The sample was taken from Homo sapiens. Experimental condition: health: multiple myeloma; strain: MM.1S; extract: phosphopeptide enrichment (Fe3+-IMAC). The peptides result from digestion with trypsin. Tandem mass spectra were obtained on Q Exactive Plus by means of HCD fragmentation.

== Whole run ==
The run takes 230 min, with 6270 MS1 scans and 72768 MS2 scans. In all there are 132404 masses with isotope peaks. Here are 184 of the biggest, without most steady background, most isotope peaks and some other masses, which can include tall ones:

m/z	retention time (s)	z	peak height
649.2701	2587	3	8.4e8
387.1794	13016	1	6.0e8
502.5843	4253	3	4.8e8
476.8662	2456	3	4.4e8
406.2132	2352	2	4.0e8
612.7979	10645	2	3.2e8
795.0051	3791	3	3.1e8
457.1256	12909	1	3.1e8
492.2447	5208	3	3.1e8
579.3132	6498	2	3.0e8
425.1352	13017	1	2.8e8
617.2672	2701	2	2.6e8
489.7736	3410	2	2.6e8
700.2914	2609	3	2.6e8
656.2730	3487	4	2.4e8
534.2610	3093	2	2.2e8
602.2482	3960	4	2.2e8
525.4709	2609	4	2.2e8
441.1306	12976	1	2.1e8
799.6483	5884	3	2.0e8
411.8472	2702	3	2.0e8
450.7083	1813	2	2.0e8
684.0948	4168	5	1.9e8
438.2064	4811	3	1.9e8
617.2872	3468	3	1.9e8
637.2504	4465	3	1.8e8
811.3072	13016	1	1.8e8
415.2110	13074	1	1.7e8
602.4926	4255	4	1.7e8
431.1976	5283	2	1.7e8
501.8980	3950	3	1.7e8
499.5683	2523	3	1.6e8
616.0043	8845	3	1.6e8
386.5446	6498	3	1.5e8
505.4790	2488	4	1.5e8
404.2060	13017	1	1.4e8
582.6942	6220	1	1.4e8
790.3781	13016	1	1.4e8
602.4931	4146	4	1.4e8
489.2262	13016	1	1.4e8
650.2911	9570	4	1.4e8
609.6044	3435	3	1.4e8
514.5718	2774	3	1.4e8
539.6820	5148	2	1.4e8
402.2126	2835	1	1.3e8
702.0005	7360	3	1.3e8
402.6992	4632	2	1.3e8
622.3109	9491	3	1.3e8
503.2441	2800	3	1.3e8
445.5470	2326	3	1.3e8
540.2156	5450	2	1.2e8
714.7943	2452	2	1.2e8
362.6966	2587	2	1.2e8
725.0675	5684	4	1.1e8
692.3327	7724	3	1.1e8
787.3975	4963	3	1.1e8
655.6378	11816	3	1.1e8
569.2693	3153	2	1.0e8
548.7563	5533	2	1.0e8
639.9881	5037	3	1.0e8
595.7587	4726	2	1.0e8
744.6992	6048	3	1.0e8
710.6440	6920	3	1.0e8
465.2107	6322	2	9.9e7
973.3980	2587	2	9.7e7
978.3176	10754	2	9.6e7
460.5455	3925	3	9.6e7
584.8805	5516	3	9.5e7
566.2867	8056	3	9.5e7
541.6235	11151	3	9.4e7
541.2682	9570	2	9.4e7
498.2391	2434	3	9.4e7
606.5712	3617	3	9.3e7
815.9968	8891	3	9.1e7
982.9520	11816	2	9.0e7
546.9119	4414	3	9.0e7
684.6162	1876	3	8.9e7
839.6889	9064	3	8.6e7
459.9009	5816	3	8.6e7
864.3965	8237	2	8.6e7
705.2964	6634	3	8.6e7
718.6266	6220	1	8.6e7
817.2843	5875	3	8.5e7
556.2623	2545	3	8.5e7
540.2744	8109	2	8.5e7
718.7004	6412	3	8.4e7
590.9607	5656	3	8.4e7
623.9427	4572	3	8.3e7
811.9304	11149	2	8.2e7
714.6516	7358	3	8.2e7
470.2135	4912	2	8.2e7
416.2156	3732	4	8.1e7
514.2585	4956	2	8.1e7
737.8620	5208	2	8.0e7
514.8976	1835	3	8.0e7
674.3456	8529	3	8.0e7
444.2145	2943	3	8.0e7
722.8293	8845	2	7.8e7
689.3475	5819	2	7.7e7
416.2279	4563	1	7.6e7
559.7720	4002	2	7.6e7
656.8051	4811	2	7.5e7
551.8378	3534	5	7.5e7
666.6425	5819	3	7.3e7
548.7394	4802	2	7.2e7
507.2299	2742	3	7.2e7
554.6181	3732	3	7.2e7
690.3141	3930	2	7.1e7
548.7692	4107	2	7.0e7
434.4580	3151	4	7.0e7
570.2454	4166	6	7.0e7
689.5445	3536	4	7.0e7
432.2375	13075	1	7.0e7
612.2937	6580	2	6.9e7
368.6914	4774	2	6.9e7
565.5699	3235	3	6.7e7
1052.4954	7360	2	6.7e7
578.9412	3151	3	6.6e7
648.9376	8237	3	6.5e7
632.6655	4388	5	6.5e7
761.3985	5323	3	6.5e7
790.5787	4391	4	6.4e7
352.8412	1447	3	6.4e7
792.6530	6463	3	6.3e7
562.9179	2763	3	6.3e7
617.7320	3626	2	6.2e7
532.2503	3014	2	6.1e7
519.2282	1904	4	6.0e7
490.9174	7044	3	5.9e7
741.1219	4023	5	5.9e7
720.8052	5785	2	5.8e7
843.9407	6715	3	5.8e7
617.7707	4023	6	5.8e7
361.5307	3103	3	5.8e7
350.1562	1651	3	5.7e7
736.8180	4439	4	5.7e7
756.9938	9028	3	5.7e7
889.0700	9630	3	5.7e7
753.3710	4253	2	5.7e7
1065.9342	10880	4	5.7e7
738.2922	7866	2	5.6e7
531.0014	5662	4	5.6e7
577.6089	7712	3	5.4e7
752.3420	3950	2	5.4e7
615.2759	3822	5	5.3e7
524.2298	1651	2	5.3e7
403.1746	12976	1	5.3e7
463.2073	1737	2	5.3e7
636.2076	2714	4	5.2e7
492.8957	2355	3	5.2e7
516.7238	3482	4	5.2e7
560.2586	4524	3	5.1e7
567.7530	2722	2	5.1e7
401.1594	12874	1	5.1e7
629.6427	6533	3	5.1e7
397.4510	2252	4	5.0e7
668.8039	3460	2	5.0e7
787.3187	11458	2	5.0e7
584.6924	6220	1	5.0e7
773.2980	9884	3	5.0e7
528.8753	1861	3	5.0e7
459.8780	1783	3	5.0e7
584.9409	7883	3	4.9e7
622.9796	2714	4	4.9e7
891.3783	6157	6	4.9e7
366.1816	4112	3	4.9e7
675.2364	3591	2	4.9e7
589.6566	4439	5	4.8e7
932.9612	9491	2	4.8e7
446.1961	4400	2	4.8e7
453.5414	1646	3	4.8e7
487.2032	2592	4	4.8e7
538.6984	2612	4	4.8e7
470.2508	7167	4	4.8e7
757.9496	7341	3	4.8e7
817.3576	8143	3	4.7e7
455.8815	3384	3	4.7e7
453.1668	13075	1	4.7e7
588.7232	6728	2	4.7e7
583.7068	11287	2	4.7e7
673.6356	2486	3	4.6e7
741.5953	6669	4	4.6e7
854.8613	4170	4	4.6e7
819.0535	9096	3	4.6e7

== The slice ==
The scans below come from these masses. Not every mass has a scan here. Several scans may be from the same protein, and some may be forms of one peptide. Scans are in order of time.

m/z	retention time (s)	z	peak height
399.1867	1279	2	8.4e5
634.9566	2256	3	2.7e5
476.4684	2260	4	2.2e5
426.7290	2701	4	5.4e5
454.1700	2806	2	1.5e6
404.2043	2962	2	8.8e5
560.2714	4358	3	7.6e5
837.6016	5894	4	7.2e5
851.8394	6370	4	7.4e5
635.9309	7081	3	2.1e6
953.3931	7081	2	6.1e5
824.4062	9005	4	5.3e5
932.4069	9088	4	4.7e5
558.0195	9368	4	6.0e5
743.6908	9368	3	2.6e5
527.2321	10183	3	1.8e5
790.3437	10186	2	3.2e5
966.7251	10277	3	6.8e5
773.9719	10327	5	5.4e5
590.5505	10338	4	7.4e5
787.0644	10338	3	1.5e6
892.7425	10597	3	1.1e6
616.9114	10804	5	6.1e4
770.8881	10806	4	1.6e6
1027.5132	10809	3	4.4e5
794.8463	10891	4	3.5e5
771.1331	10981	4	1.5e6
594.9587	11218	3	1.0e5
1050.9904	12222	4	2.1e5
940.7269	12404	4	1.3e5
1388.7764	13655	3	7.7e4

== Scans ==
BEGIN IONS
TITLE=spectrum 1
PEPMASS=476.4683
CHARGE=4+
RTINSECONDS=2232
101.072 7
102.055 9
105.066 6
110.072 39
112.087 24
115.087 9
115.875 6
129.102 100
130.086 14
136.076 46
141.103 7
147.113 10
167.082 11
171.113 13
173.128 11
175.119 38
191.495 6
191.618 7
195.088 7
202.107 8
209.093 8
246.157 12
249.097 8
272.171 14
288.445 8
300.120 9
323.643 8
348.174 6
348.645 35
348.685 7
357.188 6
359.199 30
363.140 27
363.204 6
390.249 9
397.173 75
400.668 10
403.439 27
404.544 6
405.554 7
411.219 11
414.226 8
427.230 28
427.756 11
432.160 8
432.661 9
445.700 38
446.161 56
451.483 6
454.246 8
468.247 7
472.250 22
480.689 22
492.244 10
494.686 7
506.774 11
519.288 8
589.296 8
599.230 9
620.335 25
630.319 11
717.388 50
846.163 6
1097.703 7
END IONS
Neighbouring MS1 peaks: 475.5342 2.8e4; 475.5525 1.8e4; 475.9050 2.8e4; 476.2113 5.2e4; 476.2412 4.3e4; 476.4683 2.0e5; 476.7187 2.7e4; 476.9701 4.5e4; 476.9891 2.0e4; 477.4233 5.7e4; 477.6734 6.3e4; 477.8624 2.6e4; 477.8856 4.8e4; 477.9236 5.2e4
Putative IDs:
1) KHS[Phospho]PS[Phospho]PPPPTPTESRK [0.99]
From: SWI/SNF complex subunit SMARCC1 (SMARCC1, Q92922)
Annotated peaks:
  147.113 y1
  390.249 y3
  519.288 y4
  620.335 y5
  717.388 y6
  359.199 y6(2+)
  506.774 y9(2+)
  446.161 b7(2+)
  494.686 b8(2+)
  129.102 y1-H2O
  130.086 y1-NH3
  599.230 b5-H3PO4
  300.120 b5-H3PO4(2+)
  348.645 b6-H3PO4(2+)
  397.173 b7-H3PO4(2+)
  445.700 b8-H3PO4(2+)
  102.055 E immonium
  110.072 H immonium
  112.087 R-NH3 immonium

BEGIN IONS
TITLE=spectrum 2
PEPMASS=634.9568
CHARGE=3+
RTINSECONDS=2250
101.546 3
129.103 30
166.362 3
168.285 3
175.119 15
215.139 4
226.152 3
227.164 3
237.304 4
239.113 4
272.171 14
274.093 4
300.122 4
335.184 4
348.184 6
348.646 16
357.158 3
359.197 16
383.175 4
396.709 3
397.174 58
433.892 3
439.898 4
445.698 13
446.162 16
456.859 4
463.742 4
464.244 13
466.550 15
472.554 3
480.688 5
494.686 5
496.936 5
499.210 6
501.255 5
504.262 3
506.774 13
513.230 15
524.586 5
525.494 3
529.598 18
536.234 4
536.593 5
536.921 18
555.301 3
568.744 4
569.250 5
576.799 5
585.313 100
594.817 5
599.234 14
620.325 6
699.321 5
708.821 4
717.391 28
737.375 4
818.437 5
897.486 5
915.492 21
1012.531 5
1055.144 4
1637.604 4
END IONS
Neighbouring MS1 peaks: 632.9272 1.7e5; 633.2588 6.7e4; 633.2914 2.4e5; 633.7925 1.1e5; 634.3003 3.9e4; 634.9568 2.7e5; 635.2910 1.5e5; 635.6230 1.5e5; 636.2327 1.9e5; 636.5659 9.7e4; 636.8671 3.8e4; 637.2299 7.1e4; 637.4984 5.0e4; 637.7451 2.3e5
Same neutral mass as scan 1, in a different charge state and at about the same time. Shared peaks include scan 1's b7(2+), b8(2+), y6, y6(2+) and y9(2+).
Putative IDs:
1) KHS[Phospho]PS[Phospho]PPPPTPTESRK [0.99]
From: SWI/SNF complex subunit SMARCC1 (SMARCC1, Q92922)
Annotated peaks:
  717.391 y6
  359.197 y6(2+)
  818.437 y7
  915.492 y8
  1012.531 y9
  506.774 y9(2+)
  555.301 y10(2+)
  446.162 b7(2+)
  494.686 b8(2+)
  129.103 y1-H2O
  897.486 y8-H2O
  594.817 y11-H2O(2+)
  335.184 b3-H3PO4
  599.234 b5-H3PO4
  300.122 b5-H3PO4(2+)
  348.646 b6-H3PO4(2+)
  397.174 b7-H3PO4(2+)
  445.698 b8-H3PO4(2+)

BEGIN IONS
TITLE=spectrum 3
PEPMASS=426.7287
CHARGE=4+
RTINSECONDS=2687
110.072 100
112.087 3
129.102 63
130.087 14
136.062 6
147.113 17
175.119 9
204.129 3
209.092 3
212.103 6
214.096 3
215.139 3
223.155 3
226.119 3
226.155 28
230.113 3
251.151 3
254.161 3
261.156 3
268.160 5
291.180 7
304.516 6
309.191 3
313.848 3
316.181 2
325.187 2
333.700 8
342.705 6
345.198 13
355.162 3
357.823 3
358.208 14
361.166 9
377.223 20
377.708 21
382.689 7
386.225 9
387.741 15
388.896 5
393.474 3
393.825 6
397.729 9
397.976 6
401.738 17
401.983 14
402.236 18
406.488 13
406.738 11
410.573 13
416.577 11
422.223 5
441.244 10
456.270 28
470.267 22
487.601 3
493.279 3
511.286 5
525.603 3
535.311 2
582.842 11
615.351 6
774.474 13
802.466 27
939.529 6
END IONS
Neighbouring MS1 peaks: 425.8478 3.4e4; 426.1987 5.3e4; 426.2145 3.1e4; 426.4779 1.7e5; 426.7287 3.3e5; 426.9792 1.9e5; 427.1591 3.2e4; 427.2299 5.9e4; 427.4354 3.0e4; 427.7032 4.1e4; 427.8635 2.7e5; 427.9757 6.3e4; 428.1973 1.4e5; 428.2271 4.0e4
Putative IDs:
1) HLRQPGIHPKT[Phospho]PNK as its M+1 isotope [0.99]
From: Histone RNA hairpin-binding protein (SLBP, Q14493)
Annotated peaks:
  147.113 y1
  261.156 y2
  358.208 y3
  382.689 y6(2+)
  251.151 b2
  204.129 b3(2+)
  535.311 b4
  268.160 b4(2+)
  345.198 b6(2+)
  802.466 b7
  401.738 b7(2+)
  939.529 b8
  470.267 b8(2+)
  313.848 b8(3+)
  582.842 b10(2+)
  388.896 b10(3+)
  129.102 y1-H2O
  130.087 y1-NH3
  441.244 y4-H3PO4
  333.700 y6-H3PO4(2+)
  223.155 a2
  774.474 a7
  401.983 p-H3PO4(4+)
  422.223 p-NH3(4+)
  212.103 PN internal
  226.119 QP internal
  226.155 PK internal
  110.072 H immonium
  112.087 R-NH3 immonium
  402.236 p-H3PO4(4+)+i

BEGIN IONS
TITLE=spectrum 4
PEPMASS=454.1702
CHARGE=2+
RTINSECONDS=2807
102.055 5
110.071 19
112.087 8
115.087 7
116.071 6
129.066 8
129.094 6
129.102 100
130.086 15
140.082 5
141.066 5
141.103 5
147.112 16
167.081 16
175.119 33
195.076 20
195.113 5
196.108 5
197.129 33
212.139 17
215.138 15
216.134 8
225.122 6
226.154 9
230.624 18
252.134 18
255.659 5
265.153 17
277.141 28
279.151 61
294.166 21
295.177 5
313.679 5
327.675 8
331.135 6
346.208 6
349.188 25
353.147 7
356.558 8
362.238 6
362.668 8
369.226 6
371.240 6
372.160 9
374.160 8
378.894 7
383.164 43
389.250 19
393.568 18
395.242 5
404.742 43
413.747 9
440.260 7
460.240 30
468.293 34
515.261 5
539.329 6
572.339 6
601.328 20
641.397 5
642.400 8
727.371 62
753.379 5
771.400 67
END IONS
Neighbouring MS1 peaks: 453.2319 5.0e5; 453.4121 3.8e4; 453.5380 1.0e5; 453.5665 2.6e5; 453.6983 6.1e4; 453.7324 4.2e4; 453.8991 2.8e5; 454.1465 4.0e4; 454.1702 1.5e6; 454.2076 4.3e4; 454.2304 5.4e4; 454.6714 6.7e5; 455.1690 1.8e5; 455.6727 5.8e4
Putative IDs:
1) KPS[Phospho]GGSS[Phospho]K [0.40]
2) KPS[Phospho]GGS[Phospho]SK [0.05]
Positional isomers that this scan does not fully resolve.
From: Heterochromatin protein 1-binding protein 3 (HP1BP3, Q5SSJ5), if the peptide is right
Annotated peaks under the best match:
  147.112 y1
  226.154 b2
  129.102 y1-H2O
  130.086 y1-NH3
  216.134 y2-H3PO4
  295.177 b3-H3PO4

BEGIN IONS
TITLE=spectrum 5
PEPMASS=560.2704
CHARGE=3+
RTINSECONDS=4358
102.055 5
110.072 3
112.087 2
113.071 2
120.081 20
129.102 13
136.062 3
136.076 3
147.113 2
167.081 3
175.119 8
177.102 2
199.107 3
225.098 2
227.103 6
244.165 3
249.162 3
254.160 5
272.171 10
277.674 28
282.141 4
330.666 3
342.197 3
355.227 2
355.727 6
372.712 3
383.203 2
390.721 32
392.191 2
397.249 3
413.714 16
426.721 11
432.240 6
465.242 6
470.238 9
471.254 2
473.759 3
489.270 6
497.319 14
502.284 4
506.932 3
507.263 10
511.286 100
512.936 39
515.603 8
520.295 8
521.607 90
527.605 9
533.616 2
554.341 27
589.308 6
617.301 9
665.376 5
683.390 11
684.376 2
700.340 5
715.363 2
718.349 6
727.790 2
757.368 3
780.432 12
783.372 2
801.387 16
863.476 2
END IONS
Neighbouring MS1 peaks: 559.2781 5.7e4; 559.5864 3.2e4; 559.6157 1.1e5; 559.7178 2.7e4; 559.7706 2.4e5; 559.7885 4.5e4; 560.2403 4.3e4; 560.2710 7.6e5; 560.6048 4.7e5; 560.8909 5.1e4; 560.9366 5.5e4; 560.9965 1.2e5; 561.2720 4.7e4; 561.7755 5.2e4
Putative IDs:
1) RPESFTT[Phospho]PEGPKPR [0.99]
From: Histone RNA hairpin-binding protein (SLBP, Q14493)
Annotated peaks:
  175.119 y1
  272.171 y2
  497.319 y4
  249.162 y4(2+)
  554.341 y5
  277.674 y5(2+)
  683.390 y6
  342.197 y6(2+)
  780.432 y7
  390.721 y7(2+)
  254.160 b2
  383.203 b3
  470.238 b4
  617.301 b5
  718.349 b6
  665.376 y6-H2O
  863.476 y8-H3PO4
  432.240 y8-H3PO4(2+)
  700.340 b6-H2O
  801.387 b7-H3PO4
  589.308 a5
  527.605 p-H3PO4(3+)
  102.055 E immonium
  112.087 R-NH3 immonium
  120.081 F immonium

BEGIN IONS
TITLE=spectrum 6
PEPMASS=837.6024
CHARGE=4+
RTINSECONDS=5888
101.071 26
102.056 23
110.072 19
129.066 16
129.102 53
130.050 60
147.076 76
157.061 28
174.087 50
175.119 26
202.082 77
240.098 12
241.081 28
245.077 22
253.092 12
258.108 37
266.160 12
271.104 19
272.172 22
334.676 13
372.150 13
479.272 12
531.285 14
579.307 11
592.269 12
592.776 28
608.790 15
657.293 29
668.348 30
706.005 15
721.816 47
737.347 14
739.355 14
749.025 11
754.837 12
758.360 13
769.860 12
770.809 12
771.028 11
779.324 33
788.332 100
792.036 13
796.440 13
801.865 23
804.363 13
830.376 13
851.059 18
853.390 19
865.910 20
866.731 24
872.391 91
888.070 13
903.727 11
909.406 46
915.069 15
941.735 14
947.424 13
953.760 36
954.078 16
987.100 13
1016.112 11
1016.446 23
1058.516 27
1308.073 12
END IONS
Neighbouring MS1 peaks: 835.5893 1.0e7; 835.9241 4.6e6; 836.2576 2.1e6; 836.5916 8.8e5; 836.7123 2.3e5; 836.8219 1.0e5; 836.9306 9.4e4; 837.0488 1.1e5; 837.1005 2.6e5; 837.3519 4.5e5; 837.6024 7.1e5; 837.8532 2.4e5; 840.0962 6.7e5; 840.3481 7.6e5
Putative IDs:
1) NSSTDQGSDEEGS[Phospho]LQKEQESAM[Oxidation]DKHNLER as its M+2 isotope [0.35]
2) NSSTDQGS[Phospho]DEEGSLQKEQESAM[Oxidation]DKHNLER as its M+2 isotope [0.30]
3) NSS[Phospho]TDQGSDEEGSLQKEQESAM[Oxidation]DKHNLER as its M+2 isotope [0.20]
Positional isomers that this scan does not fully resolve.
From: General transcription factor 3C polypeptide 1 (GTF3C1, Q12789)
Annotated peaks under the best match:
  175.119 y1
  531.285 y4
  668.348 y5
  334.676 y5(2+)
  796.440 y6
  1058.516 y8
  608.790 y10(2+)
  737.347 y12(2+)
  801.865 y13(2+)
  865.910 y14(2+)
  202.082 b2
  769.860 y13-CH4SO(2+)
  1308.073 y23-H3PO4(2+)
  271.104 b3-H2O
  372.150 b4-H2O
  174.087 a2
  101.071 Q immonium
  102.056 E immonium
  110.072 H immonium

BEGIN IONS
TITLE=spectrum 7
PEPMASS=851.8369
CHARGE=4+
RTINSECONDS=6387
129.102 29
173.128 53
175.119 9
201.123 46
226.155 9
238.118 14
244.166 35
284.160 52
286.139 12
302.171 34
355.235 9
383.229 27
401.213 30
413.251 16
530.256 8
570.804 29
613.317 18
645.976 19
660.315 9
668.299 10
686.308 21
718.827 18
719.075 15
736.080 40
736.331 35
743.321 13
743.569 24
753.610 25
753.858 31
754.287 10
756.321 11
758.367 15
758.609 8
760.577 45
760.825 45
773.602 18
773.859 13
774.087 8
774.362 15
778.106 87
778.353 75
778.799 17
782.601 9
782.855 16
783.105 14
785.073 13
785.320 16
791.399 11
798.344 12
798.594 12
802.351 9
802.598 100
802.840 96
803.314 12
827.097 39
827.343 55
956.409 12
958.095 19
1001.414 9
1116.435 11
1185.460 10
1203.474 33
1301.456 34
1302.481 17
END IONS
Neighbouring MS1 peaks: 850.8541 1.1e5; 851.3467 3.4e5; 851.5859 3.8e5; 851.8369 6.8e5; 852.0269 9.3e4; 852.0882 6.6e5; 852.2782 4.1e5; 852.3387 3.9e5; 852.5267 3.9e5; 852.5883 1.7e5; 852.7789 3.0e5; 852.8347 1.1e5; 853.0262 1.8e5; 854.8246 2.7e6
Putative IDs: unassigned

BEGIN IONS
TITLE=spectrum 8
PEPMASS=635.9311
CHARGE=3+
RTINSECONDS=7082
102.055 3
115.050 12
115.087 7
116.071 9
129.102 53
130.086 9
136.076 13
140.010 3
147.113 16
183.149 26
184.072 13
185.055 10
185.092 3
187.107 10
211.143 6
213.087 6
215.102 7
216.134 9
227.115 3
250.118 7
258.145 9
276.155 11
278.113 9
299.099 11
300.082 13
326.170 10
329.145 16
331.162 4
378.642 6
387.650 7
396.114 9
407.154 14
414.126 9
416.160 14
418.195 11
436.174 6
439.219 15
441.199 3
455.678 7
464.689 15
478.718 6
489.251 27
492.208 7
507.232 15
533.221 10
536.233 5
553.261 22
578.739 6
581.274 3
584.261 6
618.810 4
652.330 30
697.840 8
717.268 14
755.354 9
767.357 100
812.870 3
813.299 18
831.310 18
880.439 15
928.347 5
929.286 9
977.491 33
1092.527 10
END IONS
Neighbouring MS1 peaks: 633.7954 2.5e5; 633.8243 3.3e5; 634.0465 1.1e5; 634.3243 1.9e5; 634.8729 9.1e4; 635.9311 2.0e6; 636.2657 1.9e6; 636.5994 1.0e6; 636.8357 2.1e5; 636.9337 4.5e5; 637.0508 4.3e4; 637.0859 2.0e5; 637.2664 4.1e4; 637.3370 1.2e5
Putative IDs:
1) GGS[Phospho]DDSSKDPIDVNYEK [0.99]
From: Poly [ADP-ribose] polymerase 1 (PARP1, P09874)
Annotated peaks:
  147.113 y1
  276.155 y2
  439.219 y3
  553.261 y4
  652.330 y5
  767.357 y6
  880.439 y7
  977.491 y8
  489.251 y8(2+)
  1092.527 y9
  697.840 y12(2+)
  755.354 y13(2+)
  812.870 y14(2+)
  115.050 b2
  929.286 b9
  129.102 y1-H2O
  130.086 y1-NH3
  258.145 y2-H2O
  536.233 y4-NH3
  184.072 b3-H3PO4
  299.099 b4-H3PO4
  414.126 b5-H3PO4
  831.310 b9-H3PO4
  416.160 b9-H3PO4(2+)
  464.689 b10-H3PO4(2+)
  578.739 b12-H3PO4(2+)
  183.149 PI-CO internal
  185.092 DP-CO internal
  187.107 DV-CO internal
  211.143 PI internal
  213.087 DP internal
  215.102 DV internal
  216.134 SK internal
  250.118 NY-CO internal
  278.113 NY internal
  326.170 DPI internal
  329.145 DVN internal
  331.162 SKD internal
  407.154 NYE internal
  418.195 DSSK internal
  441.199 DPID internal
  492.208 DVNY internal
  102.055 E immonium
  136.076 Y immonium

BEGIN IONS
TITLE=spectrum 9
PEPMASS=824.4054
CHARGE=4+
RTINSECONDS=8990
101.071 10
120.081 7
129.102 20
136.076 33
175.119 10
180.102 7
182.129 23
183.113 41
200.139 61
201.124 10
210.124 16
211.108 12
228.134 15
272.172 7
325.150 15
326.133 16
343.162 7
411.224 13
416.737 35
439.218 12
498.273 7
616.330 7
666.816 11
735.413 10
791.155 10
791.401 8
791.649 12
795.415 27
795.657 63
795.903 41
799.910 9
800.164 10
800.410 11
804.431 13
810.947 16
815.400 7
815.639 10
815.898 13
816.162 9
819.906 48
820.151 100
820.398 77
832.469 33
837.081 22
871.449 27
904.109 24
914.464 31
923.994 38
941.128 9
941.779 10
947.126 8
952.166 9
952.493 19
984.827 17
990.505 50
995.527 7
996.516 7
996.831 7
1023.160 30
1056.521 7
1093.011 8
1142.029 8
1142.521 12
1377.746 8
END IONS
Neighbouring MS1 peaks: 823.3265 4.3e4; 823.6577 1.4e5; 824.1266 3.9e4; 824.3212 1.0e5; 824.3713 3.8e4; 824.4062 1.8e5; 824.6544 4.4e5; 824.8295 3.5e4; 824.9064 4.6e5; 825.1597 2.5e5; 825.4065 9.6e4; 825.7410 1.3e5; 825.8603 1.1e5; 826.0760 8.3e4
Putative IDs:
1) QVDLESNPQNRS[Phospho]PESRPSVVYPSTKFPR [0.75]
2) QVDLES[Phospho]NPQNRSPESRPSVVYPSTKFPR [0.20]
Positional isomers that this scan does not fully resolve.
From: Probable helicase with zinc finger domain (HELZ, P42694)
Annotated peaks under the best match:
  175.119 y1
  272.172 y2
  210.124 y3(2+)
  735.413 y6
  832.469 y7
  416.737 y7(2+)
  995.527 y8
  498.273 y8(2+)
  1377.746 y12
  810.947 y14(2+)
  923.994 y16(2+)
  616.330 y16(3+)
  837.081 y21(3+)
  904.109 y23(3+)
  947.126 y24(3+)
  984.827 y25(3+)
  1023.160 y26(3+)
  228.134 b2
  343.162 b3
  211.108 b2-NH3
  325.150 b3-H2O
  326.133 b3-NH3
  439.218 b4-NH3
  1142.029 b20-NH3(2+)
  101.071 a1
  200.139 a2
  799.910 p-H3PO4(4+)
  819.906 p-H2O(4+)
  820.151 p-NH3(4+)
  120.081 F immonium
  136.076 Y immonium
  800.164 p-H3PO4(4+)+i
  800.410 p-H3PO4(4+)+2i
  820.398 p-NH3(4+)+i
  1142.521 b20-NH3(2+)+i

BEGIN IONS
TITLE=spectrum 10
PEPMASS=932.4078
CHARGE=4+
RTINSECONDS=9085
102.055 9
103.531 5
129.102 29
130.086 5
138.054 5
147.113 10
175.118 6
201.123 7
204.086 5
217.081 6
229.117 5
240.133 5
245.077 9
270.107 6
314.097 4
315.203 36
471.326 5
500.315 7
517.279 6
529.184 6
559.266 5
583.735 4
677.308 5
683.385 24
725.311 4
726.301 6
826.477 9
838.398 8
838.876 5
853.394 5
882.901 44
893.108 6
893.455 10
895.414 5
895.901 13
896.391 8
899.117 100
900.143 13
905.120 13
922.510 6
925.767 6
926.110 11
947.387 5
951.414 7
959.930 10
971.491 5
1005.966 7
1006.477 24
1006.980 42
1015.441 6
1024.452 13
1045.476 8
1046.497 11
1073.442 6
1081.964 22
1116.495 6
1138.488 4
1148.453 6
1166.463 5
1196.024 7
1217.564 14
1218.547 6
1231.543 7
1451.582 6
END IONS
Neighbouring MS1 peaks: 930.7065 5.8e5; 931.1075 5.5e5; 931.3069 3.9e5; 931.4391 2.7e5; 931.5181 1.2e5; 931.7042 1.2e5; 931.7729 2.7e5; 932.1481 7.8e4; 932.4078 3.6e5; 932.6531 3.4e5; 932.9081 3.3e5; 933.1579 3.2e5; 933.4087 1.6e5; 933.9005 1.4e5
Putative IDs:
1) DSENT[Phospho]PVKGGTVADLDEQDEETVTAGGKEDEDPAK [0.75]
2) DS[Phospho]ENTPVKGGTVADLDEQDEETVTAGGKEDEDPAK [0.25]
Positional isomers that this scan does not fully resolve.
From: SWI/SNF complex subunit SMARCC1 (SMARCC1, Q92922)
Annotated peaks under the best match:
  147.113 y1
  315.203 y3
  559.266 y5
  1045.476 y10
  1116.495 y11
  1217.564 y12
  838.398 y16(2+)
  895.901 y17(2+)
  959.930 y18(2+)
  1024.452 y19(2+)
  1081.964 y20(2+)
  1138.488 y21(2+)
  1196.024 y22(2+)
  1231.543 y23(2+)
  1166.463 b11
  583.735 b11(2+)
  1451.582 b14
  726.301 b14(2+)
  129.102 y1-H2O
  130.086 y1-NH3
  201.123 y2-NH3
  951.414 y18-NH3(2+)
  1015.441 y19-H2O(2+)
  1073.442 y20-NH3(2+)
  314.097 b3-H2O
  529.184 b5-H3PO4
  725.311 b7-H3PO4
  853.394 b8-H3PO4
  1148.453 b11-H2O
  677.308 b14-H3PO4(2+)
  102.055 E immonium

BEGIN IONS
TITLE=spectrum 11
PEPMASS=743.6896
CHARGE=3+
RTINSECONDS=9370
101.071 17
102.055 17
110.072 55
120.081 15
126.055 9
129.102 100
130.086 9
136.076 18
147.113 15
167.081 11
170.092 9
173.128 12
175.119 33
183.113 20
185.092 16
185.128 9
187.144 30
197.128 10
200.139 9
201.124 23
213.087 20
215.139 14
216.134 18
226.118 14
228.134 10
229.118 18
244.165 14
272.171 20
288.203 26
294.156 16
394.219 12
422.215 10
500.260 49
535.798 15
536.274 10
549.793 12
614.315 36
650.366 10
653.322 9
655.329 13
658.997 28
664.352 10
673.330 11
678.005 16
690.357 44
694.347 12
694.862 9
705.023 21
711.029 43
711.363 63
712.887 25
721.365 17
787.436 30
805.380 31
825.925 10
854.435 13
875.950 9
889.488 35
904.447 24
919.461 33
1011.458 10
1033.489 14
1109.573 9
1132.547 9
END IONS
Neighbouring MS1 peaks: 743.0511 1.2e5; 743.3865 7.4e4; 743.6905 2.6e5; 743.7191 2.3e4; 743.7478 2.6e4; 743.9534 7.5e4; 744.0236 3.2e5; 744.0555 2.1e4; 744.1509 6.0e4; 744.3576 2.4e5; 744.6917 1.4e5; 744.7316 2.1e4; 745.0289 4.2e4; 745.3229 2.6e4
Putative IDs:
1) VGHSIRHPDVEVDGFS[Phospho]ELR [0.99]
From: Poly [ADP-ribose] polymerase 1 (PARP1, P09874)
Annotated peaks:
  175.119 y1
  288.203 y2
  294.156 b3
  650.366 b6
  787.436 b7
  394.219 b7(2+)
  500.260 b9(2+)
  549.793 b10(2+)
  614.315 b11(2+)
  721.365 b13(2+)
  690.357 y6-H3PO4
  805.380 y7-H3PO4
  904.447 y8-H3PO4
  1033.489 y9-H3PO4
  875.950 y15-H3PO4(2+)
  919.461 y16-H3PO4(2+)
  655.329 b12-NH3(2+)
  129.102 a2
  711.029 p-H3PO4(3+)
  173.128 SI-CO internal
  183.113 SI-H2O internal
  185.092 PD-CO internal
  201.124 SI internal
  213.087 PD internal
  229.118 VE internal
  102.055 E immonium
  110.072 H immonium
  120.081 F immonium
  711.363 p-H3PO4(3+)+i

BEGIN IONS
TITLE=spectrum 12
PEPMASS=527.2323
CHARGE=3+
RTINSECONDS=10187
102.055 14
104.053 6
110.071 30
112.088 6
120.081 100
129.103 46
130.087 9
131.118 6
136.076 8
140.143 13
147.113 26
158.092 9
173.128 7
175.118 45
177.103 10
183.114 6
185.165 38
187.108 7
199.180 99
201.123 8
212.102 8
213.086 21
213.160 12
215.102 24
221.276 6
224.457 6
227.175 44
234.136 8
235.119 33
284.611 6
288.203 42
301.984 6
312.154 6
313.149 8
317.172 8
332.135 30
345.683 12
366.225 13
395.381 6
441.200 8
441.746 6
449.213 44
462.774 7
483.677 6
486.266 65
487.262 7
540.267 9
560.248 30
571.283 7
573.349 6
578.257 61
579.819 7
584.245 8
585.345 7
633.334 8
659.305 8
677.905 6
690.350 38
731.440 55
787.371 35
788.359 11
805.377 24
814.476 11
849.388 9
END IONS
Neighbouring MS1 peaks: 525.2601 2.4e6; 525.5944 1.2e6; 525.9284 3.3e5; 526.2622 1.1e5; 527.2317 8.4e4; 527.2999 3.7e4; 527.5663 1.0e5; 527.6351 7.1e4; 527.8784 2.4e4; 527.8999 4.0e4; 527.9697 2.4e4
Putative IDs:
1) HPDVEVDGFS[Phospho]ELR [0.99]
From: Poly [ADP-ribose] polymerase 1 (PARP1, P09874)
Annotated peaks:
  175.118 y1
  288.203 y2
  584.245 y4
  235.119 b2
  449.213 b4
  578.257 b5
  158.092 y1-NH3
  486.266 y4-H3PO4
  633.334 y5-H3PO4
  317.172 y5-H3PO4(2+)
  690.350 y6-H3PO4
  345.683 y6-H3PO4(2+)
  805.377 y7-H3PO4
  332.135 b3-H2O
  560.248 b5-H2O
  187.108 DV-CO internal
  213.086 PD internal
  215.102 DV internal
  312.154 PDV internal
  441.200 PDVE internal
  540.267 PDVEV internal
  102.055 E immonium
  110.071 H immonium
  112.088 R-NH3 immonium
  120.081 F immonium

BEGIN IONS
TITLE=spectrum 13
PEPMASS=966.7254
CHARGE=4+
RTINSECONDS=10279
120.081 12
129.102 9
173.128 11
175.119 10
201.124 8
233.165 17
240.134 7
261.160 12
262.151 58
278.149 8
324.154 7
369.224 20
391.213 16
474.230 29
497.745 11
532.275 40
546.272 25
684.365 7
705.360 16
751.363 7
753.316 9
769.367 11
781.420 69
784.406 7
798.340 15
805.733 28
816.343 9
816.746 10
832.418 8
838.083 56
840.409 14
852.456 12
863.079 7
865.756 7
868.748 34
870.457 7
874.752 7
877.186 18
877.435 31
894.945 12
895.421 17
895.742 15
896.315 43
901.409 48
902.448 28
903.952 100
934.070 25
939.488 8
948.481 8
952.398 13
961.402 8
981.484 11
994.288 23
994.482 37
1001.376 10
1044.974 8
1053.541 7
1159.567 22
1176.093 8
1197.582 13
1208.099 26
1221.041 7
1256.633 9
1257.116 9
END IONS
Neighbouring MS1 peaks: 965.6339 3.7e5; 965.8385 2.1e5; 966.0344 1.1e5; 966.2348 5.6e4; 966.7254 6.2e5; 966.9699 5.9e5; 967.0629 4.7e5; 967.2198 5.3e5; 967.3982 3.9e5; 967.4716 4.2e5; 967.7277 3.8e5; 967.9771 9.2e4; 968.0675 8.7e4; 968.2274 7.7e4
Putative IDs:
1) IFPPETSAS[Phospho]VAATPPPSTASAPAAVNSSASADKPLSNM[Oxidation]K [0.20]
2) IFPPETS[Phospho]ASVAATPPPSTASAPAAVNSSASADKPLSNM[Oxidation]K [0.20]
3) IFPPETSASVAAT[Phospho]PPPSTASAPAAVNSSASADKPLSNM[Oxidation]K [0.10]
4) IFPPET[Phospho]SASVAATPPPSTASAPAAVNSSASADKPLSNM[Oxidation]K [0.10]
Positional isomers that this scan does not fully resolve.
From: Poly [ADP-ribose] polymerase 1 (PARP1, P09874), if the peptide is right
Annotated peaks under the best match:
  705.360 y6
  948.481 y8
  902.448 y18(2+)
  981.484 y20(2+)
  1159.567 y24(2+)
  1208.099 y25(2+)
  805.733 y25(3+)
  838.083 y26(3+)
  261.160 b2
  129.102 y1-H2O
  1176.093 y25-CH4SO(2+)
  233.165 a2
  240.134 APA internal
  324.154 PPE internal
  120.081 F immonium

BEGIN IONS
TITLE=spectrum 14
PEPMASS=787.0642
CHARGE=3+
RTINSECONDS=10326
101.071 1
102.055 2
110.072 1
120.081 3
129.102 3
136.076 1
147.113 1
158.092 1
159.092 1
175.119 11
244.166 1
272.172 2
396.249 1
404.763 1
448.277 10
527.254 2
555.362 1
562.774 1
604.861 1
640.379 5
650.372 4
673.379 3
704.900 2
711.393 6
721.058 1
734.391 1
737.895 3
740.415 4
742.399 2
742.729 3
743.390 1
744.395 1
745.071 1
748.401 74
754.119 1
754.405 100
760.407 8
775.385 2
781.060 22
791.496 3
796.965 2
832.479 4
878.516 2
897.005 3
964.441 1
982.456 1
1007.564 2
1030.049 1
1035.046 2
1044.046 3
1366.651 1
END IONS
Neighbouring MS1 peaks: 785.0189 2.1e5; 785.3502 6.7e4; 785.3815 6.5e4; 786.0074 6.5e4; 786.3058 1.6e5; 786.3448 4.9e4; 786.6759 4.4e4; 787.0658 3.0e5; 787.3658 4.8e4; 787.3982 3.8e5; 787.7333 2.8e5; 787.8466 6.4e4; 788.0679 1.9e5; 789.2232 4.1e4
Putative IDs:
1) ENS[Phospho]REALAEAALESPRPALVR [0.99]
From: Na(+)/H(+) exchange regulatory cofactor NHE-RF1 (NHERF1, O14745)
Annotated peaks:
  175.119 y1
  555.362 y5
  404.763 y7(2+)
  448.277 y8(2+)
  604.861 y11(2+)
  640.379 y12(2+)
  704.900 y13(2+)
  740.415 y14(2+)
  796.965 y15(2+)
  832.479 y16(2+)
  897.005 y17(2+)
  650.372 y18(3+)
  158.092 y1-NH3
  791.496 y7-NH3
  396.249 y7-NH3(2+)
  878.516 y8-NH3
  1007.564 y9-NH3
  982.456 b9-H3PO4
  527.254 b10-H3PO4(2+)
  562.774 b11-H3PO4(2+)
  1366.651 b13-H3PO4
  1044.046 b20-H3PO4(2+)
  102.055 a1
  754.405 p-H3PO4(3+)
  781.060 p-H2O(3+)

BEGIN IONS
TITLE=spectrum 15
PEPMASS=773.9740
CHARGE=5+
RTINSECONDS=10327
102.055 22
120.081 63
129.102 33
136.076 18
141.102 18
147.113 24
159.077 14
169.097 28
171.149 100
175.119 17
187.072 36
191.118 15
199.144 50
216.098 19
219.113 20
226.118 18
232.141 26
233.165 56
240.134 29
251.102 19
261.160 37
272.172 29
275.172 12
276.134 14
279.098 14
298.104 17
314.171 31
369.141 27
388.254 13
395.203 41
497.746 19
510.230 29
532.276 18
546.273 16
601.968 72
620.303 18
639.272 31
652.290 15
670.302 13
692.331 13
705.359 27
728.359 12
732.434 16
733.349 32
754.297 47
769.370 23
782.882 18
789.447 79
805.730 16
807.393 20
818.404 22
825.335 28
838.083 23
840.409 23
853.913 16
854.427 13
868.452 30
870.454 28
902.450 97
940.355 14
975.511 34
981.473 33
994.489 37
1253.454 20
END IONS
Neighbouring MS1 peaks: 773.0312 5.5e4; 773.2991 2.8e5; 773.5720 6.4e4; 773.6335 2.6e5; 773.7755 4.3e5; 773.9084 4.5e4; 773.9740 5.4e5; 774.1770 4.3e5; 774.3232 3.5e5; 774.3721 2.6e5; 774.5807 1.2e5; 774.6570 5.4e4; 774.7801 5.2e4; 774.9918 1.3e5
Putative IDs:
1) IFPPETSAS[Phospho]VAATPPPSTASAPAAVNSSASADKPLSNM[Oxidation]K as its M+2 isotope [0.25]
2) IFPPETS[Phospho]ASVAATPPPSTASAPAAVNSSASADKPLSNM[Oxidation]K as its M+2 isotope [0.25]
3) IFPPETSASVAAT[Phospho]PPPSTASAPAAVNSSASADKPLSNM[Oxidation]K as its M+2 isotope [0.20]
4) IFPPET[Phospho]SASVAATPPPSTASAPAAVNSSASADKPLSNM[Oxidation]K as its M+2 isotope [0.10]
Positional isomers that this scan does not fully resolve.
From: Poly [ADP-ribose] polymerase 1 (PARP1, P09874)
Annotated peaks under the best match:
  147.113 y1
  705.359 y6
  733.349 y14(2+)
  782.882 y15(2+)
  818.404 y16(2+)
  902.450 y18(2+)
  601.968 y18(3+)
  981.473 y20(2+)
  805.730 y25(3+)
  838.083 y26(3+)
  261.160 b2
  129.102 y1-H2O
  870.454 y18-CH4SO(2+)
  233.165 a2
  240.134 APA internal
  102.055 E immonium
  120.081 F immonium

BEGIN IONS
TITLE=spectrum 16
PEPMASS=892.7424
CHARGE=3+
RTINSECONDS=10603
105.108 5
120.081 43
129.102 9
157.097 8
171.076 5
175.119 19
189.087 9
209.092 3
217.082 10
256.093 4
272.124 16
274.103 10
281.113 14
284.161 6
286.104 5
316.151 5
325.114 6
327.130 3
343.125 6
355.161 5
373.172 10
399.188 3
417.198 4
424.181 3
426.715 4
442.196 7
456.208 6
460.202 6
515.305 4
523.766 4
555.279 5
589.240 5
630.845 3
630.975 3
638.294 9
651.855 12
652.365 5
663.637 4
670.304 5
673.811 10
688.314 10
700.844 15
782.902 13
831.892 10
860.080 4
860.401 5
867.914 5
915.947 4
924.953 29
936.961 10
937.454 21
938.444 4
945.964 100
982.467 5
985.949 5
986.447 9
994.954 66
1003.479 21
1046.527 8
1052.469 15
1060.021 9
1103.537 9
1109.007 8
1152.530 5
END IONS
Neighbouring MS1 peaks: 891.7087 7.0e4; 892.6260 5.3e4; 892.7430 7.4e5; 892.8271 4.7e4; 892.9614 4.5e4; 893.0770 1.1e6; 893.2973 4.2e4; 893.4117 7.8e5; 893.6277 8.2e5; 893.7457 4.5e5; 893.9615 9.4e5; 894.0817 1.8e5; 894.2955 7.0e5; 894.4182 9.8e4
Putative IDs:
1) VGDTSLDPNDFDFTVTGRGS[Phospho]PSRR [0.75]
2) VGDTSLDPNDFDFT[Phospho]VTGRGSPSRR [0.10]
3) VGDTSLDPNDFDFTVT[Phospho]GRGSPSRR [0.05]
Positional isomers that this scan does not fully resolve.
From: Methyl-CpG-binding protein 2 (MECP2, P51608)
Annotated peaks under the best match:
  175.119 y1
  515.305 y4
  700.844 y12(2+)
  831.892 y14(2+)
  994.954 y17(2+)
  1052.469 y18(2+)
  1109.007 y19(2+)
  1152.530 y20(2+)
  157.097 b2
  272.124 b3
  373.172 b4
  460.202 b5
  688.314 b7
  651.855 y12-H3PO4(2+)
  782.902 y14-H3PO4(2+)
  945.964 y17-H3PO4(2+)
  985.949 y17-H2O(2+)
  986.447 y17-NH3(2+)
  1003.479 y18-H3PO4(2+)
  1060.021 y19-H3PO4(2+)
  1103.537 y20-H3PO4(2+)
  355.161 b4-H2O
  442.196 b5-H2O
  555.279 b6-H2O
  670.304 b7-H2O
  129.102 a2
  860.080 p-H3PO4(3+)
  171.076 TS-H2O internal
  189.087 TS internal
  217.082 DT internal
  256.093 GDT-H2O internal
  274.103 GDT internal
  316.151 SLD internal
  327.130 DPN internal
  417.198 DTSL internal
  120.081 F immonium

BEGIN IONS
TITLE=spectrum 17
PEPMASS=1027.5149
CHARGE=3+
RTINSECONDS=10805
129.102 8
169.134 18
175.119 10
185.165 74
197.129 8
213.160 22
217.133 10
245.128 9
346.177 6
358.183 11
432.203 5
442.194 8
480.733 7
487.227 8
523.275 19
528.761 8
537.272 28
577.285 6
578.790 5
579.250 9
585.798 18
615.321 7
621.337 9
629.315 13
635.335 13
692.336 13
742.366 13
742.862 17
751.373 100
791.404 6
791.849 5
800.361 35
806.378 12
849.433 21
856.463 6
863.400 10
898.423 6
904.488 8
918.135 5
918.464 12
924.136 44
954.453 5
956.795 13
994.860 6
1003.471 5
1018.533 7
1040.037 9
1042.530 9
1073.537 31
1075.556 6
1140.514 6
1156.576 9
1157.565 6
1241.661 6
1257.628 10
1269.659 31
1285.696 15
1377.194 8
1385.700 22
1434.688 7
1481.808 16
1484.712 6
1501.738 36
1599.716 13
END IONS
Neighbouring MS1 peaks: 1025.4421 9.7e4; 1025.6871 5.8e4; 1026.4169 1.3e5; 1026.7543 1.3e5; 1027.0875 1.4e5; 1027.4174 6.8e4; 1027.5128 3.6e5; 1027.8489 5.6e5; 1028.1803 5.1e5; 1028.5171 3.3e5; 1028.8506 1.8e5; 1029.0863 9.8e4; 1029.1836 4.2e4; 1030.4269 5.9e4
Putative IDs:
1) VIPSQEHLNGPLPVPFTNGEIQKENS[Phospho]R [0.99]
From: Na(+)/H(+) exchange regulatory cofactor NHE-RF1 (NHERF1, O14745)
Annotated peaks:
  175.119 y1
  1140.514 y9
  1599.716 y13
  800.361 y13(2+)
  898.423 y15(2+)
  1434.688 y25(2+)
  956.795 y25(3+)
  213.160 b2
  791.404 b7
  904.488 b8
  1018.533 b9
  1075.556 b10
  1285.696 b12
  1481.808 b14
  358.183 y3-H3PO4
  487.227 y4-H3PO4
  615.321 y5-H3PO4
  856.463 y7-H3PO4
  1042.530 y9-H3PO4
  1156.576 y10-H3PO4
  578.790 y10-H3PO4(2+)
  1257.628 y11-H3PO4
  629.315 y11-H3PO4(2+)
  1501.738 y13-H3PO4
  751.373 y13-H3PO4(2+)
  791.849 y13-NH3(2+)
  849.433 y15-H3PO4(2+)
  1040.037 y19-H3PO4(2+)
  1385.700 y25-H3PO4(2+)
  185.165 a2
  994.860 p-H3PO4(3+)
  169.134 PV-CO internal
  197.129 PV internal
  217.133 PF-CO internal
  245.128 PF internal
  346.177 PFT internal
  442.194 PSQE internal
  579.250 PSQEH internal
  692.336 PSQEHL internal

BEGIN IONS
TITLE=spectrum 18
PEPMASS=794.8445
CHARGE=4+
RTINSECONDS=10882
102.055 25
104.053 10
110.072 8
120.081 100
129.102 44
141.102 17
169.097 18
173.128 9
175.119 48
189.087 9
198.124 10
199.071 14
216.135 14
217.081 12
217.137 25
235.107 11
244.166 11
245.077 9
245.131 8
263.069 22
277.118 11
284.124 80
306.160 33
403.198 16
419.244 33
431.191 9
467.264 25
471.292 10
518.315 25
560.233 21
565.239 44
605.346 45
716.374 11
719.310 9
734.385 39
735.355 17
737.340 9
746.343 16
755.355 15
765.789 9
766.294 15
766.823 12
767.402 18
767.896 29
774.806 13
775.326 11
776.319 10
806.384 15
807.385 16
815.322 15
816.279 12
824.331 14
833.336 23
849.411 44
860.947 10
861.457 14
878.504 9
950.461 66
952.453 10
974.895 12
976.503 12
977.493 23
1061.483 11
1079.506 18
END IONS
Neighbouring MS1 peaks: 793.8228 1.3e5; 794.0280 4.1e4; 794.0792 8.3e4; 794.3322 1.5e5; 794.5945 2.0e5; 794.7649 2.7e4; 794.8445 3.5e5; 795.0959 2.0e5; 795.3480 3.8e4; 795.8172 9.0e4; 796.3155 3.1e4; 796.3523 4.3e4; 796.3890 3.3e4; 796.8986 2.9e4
Putative IDs:
1) KSS[Phospho]SGSSDSKESMSTVPADFETDESVLMR as its M+2 isotope [0.25]
2) KSSSGS[Phospho]SDSKESMSTVPADFETDESVLMR as its M+2 isotope [0.20]
3) KSSS[Phospho]GSSDSKESMSTVPADFETDESVLMR as its M+2 isotope [0.20]
4) KSSSGSS[Phospho]DSKESMSTVPADFETDESVLMR as its M+2 isotope [0.10]
Positional isomers that this scan does not fully resolve.
From: Histone RNA hairpin-binding protein (SLBP, Q14493), if the peptide is right
Annotated peaks under the best match:
  175.119 y1
  306.160 y2
  419.244 y3
  518.315 y4
  605.346 y5
  734.385 y6
  849.411 y7
  950.461 y8
  1079.506 y9
  755.355 y13(2+)
  216.135 b2
  816.279 b8
  833.336 b16(2+)
  974.895 b19(2+)
  716.374 y6-H2O
  1061.483 y9-H2O
  746.343 y13-H2O(2+)
  198.124 b2-H2O
  774.806 b15-H2O(2+)
  824.331 b16-H2O(2+)
  141.102 PA-CO internal
  169.097 PA internal
  189.087 ST internal
  199.071 ES-H2O internal
  217.081 ES internal
  217.137 LM-CO internal
  245.077 DE internal
  245.131 LM internal
  277.118 FE internal
  284.124 PAD internal
  431.191 PADF internal
  560.233 PADFE internal
  102.055 E immonium
  104.053 M immonium
  120.081 F immonium

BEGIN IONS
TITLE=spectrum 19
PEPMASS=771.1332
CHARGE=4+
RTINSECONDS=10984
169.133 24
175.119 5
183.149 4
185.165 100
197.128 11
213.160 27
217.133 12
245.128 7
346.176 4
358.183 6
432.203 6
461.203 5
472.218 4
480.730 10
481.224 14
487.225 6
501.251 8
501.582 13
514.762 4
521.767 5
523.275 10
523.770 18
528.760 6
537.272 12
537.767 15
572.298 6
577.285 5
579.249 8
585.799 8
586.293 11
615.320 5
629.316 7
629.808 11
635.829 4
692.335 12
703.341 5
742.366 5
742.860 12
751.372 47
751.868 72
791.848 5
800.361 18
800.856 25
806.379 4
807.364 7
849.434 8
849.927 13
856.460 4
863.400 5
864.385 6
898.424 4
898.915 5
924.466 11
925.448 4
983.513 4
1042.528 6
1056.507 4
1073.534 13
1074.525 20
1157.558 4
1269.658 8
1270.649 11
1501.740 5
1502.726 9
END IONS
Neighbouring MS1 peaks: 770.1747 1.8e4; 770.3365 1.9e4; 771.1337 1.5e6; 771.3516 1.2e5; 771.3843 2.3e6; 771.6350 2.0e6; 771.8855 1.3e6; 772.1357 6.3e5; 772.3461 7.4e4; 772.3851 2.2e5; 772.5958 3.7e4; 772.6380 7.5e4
Relative to scan 17, this peptide measures about 0.98 Da heavier. The peaks in common include scan 17's b2 and y1. Shifted by that mass, divided by the ion's charge: that scan's y13(2+) to 800.856, y15(2+) to 898.915.
Putative IDs:
1) VIPSQEHLNGPLPVPFTN[Deamidated]GEIQKENS[Phospho]R [0.90]
From: Na(+)/H(+) exchange regulatory cofactor NHE-RF1 (NHERF1, O14745)
Annotated peaks:
  175.119 y1
  800.856 y13(2+)
  898.915 y15(2+)
  213.160 b2
  358.183 y3-H3PO4
  487.225 y4-H3PO4
  615.320 y5-H3PO4
  856.460 y7-H3PO4
  1042.528 y9-H3PO4
  521.767 y9-H3PO4(2+)
  1157.558 y10-H3PO4
  629.808 y11-H3PO4(2+)
  703.341 y12-H3PO4(2+)
  1502.726 y13-H3PO4
  751.868 y13-H3PO4(2+)
  791.848 y13-H2O(2+)
  849.927 y15-H3PO4(2+)
  983.513 y18-H3PO4(2+)
  501.251 b9-NH3(2+)
  185.165 a2
  169.133 PV-CO internal
  197.128 PV internal
  217.133 PF-CO internal
  245.128 PF internal
  346.176 PFT internal
  461.203 PFTN[Deamidated] internal
  579.249 PSQEH internal
  692.335 PSQEHL internal

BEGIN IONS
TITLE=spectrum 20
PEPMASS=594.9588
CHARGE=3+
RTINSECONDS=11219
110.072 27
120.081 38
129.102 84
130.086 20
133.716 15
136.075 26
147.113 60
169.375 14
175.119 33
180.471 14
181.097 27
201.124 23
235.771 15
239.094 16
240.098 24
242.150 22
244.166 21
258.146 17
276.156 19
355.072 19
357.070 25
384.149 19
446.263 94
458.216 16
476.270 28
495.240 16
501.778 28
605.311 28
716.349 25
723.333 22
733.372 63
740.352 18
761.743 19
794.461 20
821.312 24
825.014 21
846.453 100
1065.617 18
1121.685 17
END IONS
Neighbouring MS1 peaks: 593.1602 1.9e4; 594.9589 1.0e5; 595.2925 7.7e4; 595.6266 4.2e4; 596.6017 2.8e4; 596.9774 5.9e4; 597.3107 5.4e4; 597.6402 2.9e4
Putative IDs:
1) QLS[Phospho]TEQAVLQESLEK [0.60]
2) QLST[Phospho]EQAVLQESLEK [0.40]
Positional isomers that this scan does not fully resolve.
From: Microtubule-associated tumor suppressor 1 (MTUS1, Q9ULD2)
Annotated peaks under the best match:
  147.113 y1
  276.156 y2
  476.270 y4
  605.311 y5
  733.372 y6
  846.453 y7
  242.150 b2
  129.102 y1-H2O
  130.086 y1-NH3
  258.146 y2-H2O
  716.349 y6-NH3
  740.352 b7-H3PO4
  821.312 b7-NH3

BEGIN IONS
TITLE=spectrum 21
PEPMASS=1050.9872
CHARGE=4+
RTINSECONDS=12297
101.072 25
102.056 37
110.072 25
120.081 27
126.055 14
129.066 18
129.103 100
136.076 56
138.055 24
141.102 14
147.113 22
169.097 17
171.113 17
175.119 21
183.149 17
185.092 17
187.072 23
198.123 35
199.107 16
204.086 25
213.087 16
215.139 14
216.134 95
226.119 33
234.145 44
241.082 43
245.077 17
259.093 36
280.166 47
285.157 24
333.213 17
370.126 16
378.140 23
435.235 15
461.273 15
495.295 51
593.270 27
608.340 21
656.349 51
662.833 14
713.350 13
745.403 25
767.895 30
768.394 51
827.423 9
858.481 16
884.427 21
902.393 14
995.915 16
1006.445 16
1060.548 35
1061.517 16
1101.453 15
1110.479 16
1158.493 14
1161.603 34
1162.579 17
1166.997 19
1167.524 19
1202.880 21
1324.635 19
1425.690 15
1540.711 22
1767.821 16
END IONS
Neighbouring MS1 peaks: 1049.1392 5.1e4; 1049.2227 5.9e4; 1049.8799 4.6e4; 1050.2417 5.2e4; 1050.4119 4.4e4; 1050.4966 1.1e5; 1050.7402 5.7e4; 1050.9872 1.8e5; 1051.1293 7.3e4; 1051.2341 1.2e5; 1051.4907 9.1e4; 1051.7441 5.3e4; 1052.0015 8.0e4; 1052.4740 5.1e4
Putative IDs: no reliable match

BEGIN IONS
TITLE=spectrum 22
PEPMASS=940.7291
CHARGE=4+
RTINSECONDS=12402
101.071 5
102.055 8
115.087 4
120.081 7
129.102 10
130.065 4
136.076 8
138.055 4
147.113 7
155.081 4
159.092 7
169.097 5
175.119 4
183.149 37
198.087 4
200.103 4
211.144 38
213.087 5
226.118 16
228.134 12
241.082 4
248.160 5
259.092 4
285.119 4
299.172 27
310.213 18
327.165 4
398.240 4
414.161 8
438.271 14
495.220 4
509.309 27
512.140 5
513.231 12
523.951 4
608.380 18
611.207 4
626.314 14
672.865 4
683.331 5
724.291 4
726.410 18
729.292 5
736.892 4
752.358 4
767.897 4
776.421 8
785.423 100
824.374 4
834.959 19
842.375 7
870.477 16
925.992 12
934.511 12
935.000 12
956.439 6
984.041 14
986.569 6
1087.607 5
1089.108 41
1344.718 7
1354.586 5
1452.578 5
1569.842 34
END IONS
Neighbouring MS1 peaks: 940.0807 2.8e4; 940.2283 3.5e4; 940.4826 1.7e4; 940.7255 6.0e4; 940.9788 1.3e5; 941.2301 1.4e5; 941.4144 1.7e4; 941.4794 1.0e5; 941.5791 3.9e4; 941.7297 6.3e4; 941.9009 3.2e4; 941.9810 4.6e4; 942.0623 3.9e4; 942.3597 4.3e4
Putative IDs:
1) S[Phospho]ASGEVLGSWGGSGGTIPIVQAVPQGAETPRPLFQTK [0.65]
2) SAS[Phospho]GEVLGSWGGSGGTIPIVQAVPQGAETPRPLFQTK [0.30]
Positional isomers that this scan does not fully resolve.
From: Protein Shroom1 (SHROOM1, Q2M3G4)
Annotated peaks under the best match:
  147.113 y1
  248.160 y2
  986.569 y8
  1344.718 y12
  672.865 y12(2+)
  736.892 y13(2+)
  1569.842 y14
  785.423 y14(2+)
  523.951 y14(3+)
  834.959 y15(2+)
  870.477 y16(2+)
  934.511 y17(2+)
  984.041 y18(2+)
  1089.108 y20(2+)
  726.410 y20(3+)
  512.140 b5
  611.207 b6
  724.291 b7
  129.102 y1-H2O
  776.421 y14-H2O(2+)
  925.992 y17-NH3(2+)
  285.119 b4-H3PO4
  414.161 b5-H3PO4
  513.231 b6-H3PO4
  626.314 b7-H3PO4
  683.331 b8-H3PO4
  956.439 b10-H3PO4
  1452.578 b16-H2O
  183.149 IP-CO internal
  200.103 QA internal
  211.144 IP internal
  226.118 PQ internal
  228.134 VQ internal
  299.172 VQA internal
  310.213 PIV internal
  398.240 VQAV internal
  438.271 PIVQ internal
  509.309 PIVQA internal
  608.380 PIVQAV internal
  101.071 Q immonium
  102.055 E immonium
  120.081 F immonium
  159.092 W immonium

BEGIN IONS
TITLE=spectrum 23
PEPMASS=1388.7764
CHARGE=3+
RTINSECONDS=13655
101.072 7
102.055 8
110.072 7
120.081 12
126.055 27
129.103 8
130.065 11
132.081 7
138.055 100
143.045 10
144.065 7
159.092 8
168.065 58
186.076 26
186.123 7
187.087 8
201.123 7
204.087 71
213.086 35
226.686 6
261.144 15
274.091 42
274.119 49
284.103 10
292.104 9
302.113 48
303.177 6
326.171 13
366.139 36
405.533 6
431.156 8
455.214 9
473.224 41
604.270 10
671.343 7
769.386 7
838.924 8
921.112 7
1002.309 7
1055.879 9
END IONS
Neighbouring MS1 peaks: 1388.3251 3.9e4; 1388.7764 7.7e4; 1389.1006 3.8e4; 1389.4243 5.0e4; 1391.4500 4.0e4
Putative IDs: unassigned

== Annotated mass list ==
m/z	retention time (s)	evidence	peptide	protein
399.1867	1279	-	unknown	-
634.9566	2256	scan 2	KHS[Phospho]PS[Phospho]PPPPTPTESRK	SMARCC1
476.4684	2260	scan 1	KHS[Phospho]PS[Phospho]PPPPTPTESRK	SMARCC1
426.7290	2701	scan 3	HLRQPGIHPKT[Phospho]PNK as its M+1 isotope	SLBP
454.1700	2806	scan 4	KPS[Phospho]GGSS[Phospho]K (only a guess)	HP1BP3, if the peptide is right
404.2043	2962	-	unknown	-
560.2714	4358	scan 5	RPESFTT[Phospho]PEGPKPR	SLBP
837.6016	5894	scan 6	NSSTDQGSDEEGS[Phospho]LQKEQESAM[Oxidation]DKHNLER as its M+2 isotope (site uncertain)	GTF3C1
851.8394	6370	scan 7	unknown	-
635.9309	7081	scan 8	GGS[Phospho]DDSSKDPIDVNYEK	PARP1
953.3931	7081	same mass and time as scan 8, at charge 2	GGS[Phospho]DDSSKDPIDVNYEK	PARP1
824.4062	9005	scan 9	QVDLESNPQNRS[Phospho]PESRPSVVYPSTKFPR (site uncertain)	HELZ
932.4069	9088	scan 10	DSENT[Phospho]PVKGGTVADLDEQDEETVTAGGKEDEDPAK (site uncertain)	SMARCC1
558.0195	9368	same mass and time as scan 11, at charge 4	VGHSIRHPDVEVDGFS[Phospho]ELR	PARP1
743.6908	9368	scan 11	VGHSIRHPDVEVDGFS[Phospho]ELR	PARP1
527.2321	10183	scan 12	HPDVEVDGFS[Phospho]ELR	PARP1
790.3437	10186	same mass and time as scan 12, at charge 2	HPDVEVDGFS[Phospho]ELR	PARP1
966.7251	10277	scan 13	IFPPETSAS[Phospho]VAATPPPSTASAPAAVNSSASADKPLSNM[Oxidation]K (only a guess)	PARP1, if the peptide is right
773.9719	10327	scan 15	IFPPETSAS[Phospho]VAATPPPSTASAPAAVNSSASADKPLSNM[Oxidation]K as its M+2 isotope (site uncertain)	PARP1
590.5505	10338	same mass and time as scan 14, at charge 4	ENS[Phospho]REALAEAALESPRPALVR	NHERF1
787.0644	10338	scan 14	ENS[Phospho]REALAEAALESPRPALVR	NHERF1
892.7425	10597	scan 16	VGDTSLDPNDFDFTVTGRGS[Phospho]PSRR (site uncertain)	MECP2
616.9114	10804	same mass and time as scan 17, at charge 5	VIPSQEHLNGPLPVPFTNGEIQKENS[Phospho]R	NHERF1
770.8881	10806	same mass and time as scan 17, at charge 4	VIPSQEHLNGPLPVPFTNGEIQKENS[Phospho]R	NHERF1
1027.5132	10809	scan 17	VIPSQEHLNGPLPVPFTNGEIQKENS[Phospho]R	NHERF1
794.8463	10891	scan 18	KSS[Phospho]SGSSDSKESMSTVPADFETDESVLMR as its M+2 isotope (only a guess)	SLBP, if the peptide is right
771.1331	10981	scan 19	VIPSQEHLNGPLPVPFTN[Deamidated]GEIQKENS[Phospho]R	NHERF1
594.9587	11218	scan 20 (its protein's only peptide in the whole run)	QLS[Phospho]TEQAVLQESLEK (site uncertain)	MTUS1 (rests on one peptide)
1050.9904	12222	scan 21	unknown	-
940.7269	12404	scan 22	S[Phospho]ASGEVLGSWGGSGGTIPIVQAVPQGAETPRPLFQTK (site uncertain)	SHROOM1
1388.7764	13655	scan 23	unknown	-

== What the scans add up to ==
- Scans 1, 2 and 10: 2 peptides of SWI/SNF complex subunit SMARCC1 (SMARCC1, Q92922). These scans cover residues 326-341 and 394-428 of its 1105 residues.
- Scans 3 and 5: 2 peptides of Histone RNA hairpin-binding protein (SLBP, Q14493). These scans cover residues 56-69 and 161-174 of its 270 residues. Scan 18 may belong here too.
- Scans 8, 11, 12 and 15: 4 peptides of Poly [ADP-ribose] polymerase 1 (PARP1, P09874). These scans cover residues 60-78, 356-394 and 780-796 of its 1014 residues. Scan 13 may belong here too.
- Scans 14, 17 and 19: 2 peptides of Na(+)/H(+) exchange regulatory cofactor NHE-RF1 (NHERF1, O14745). These scans cover residues 244-287 of its 358 residues.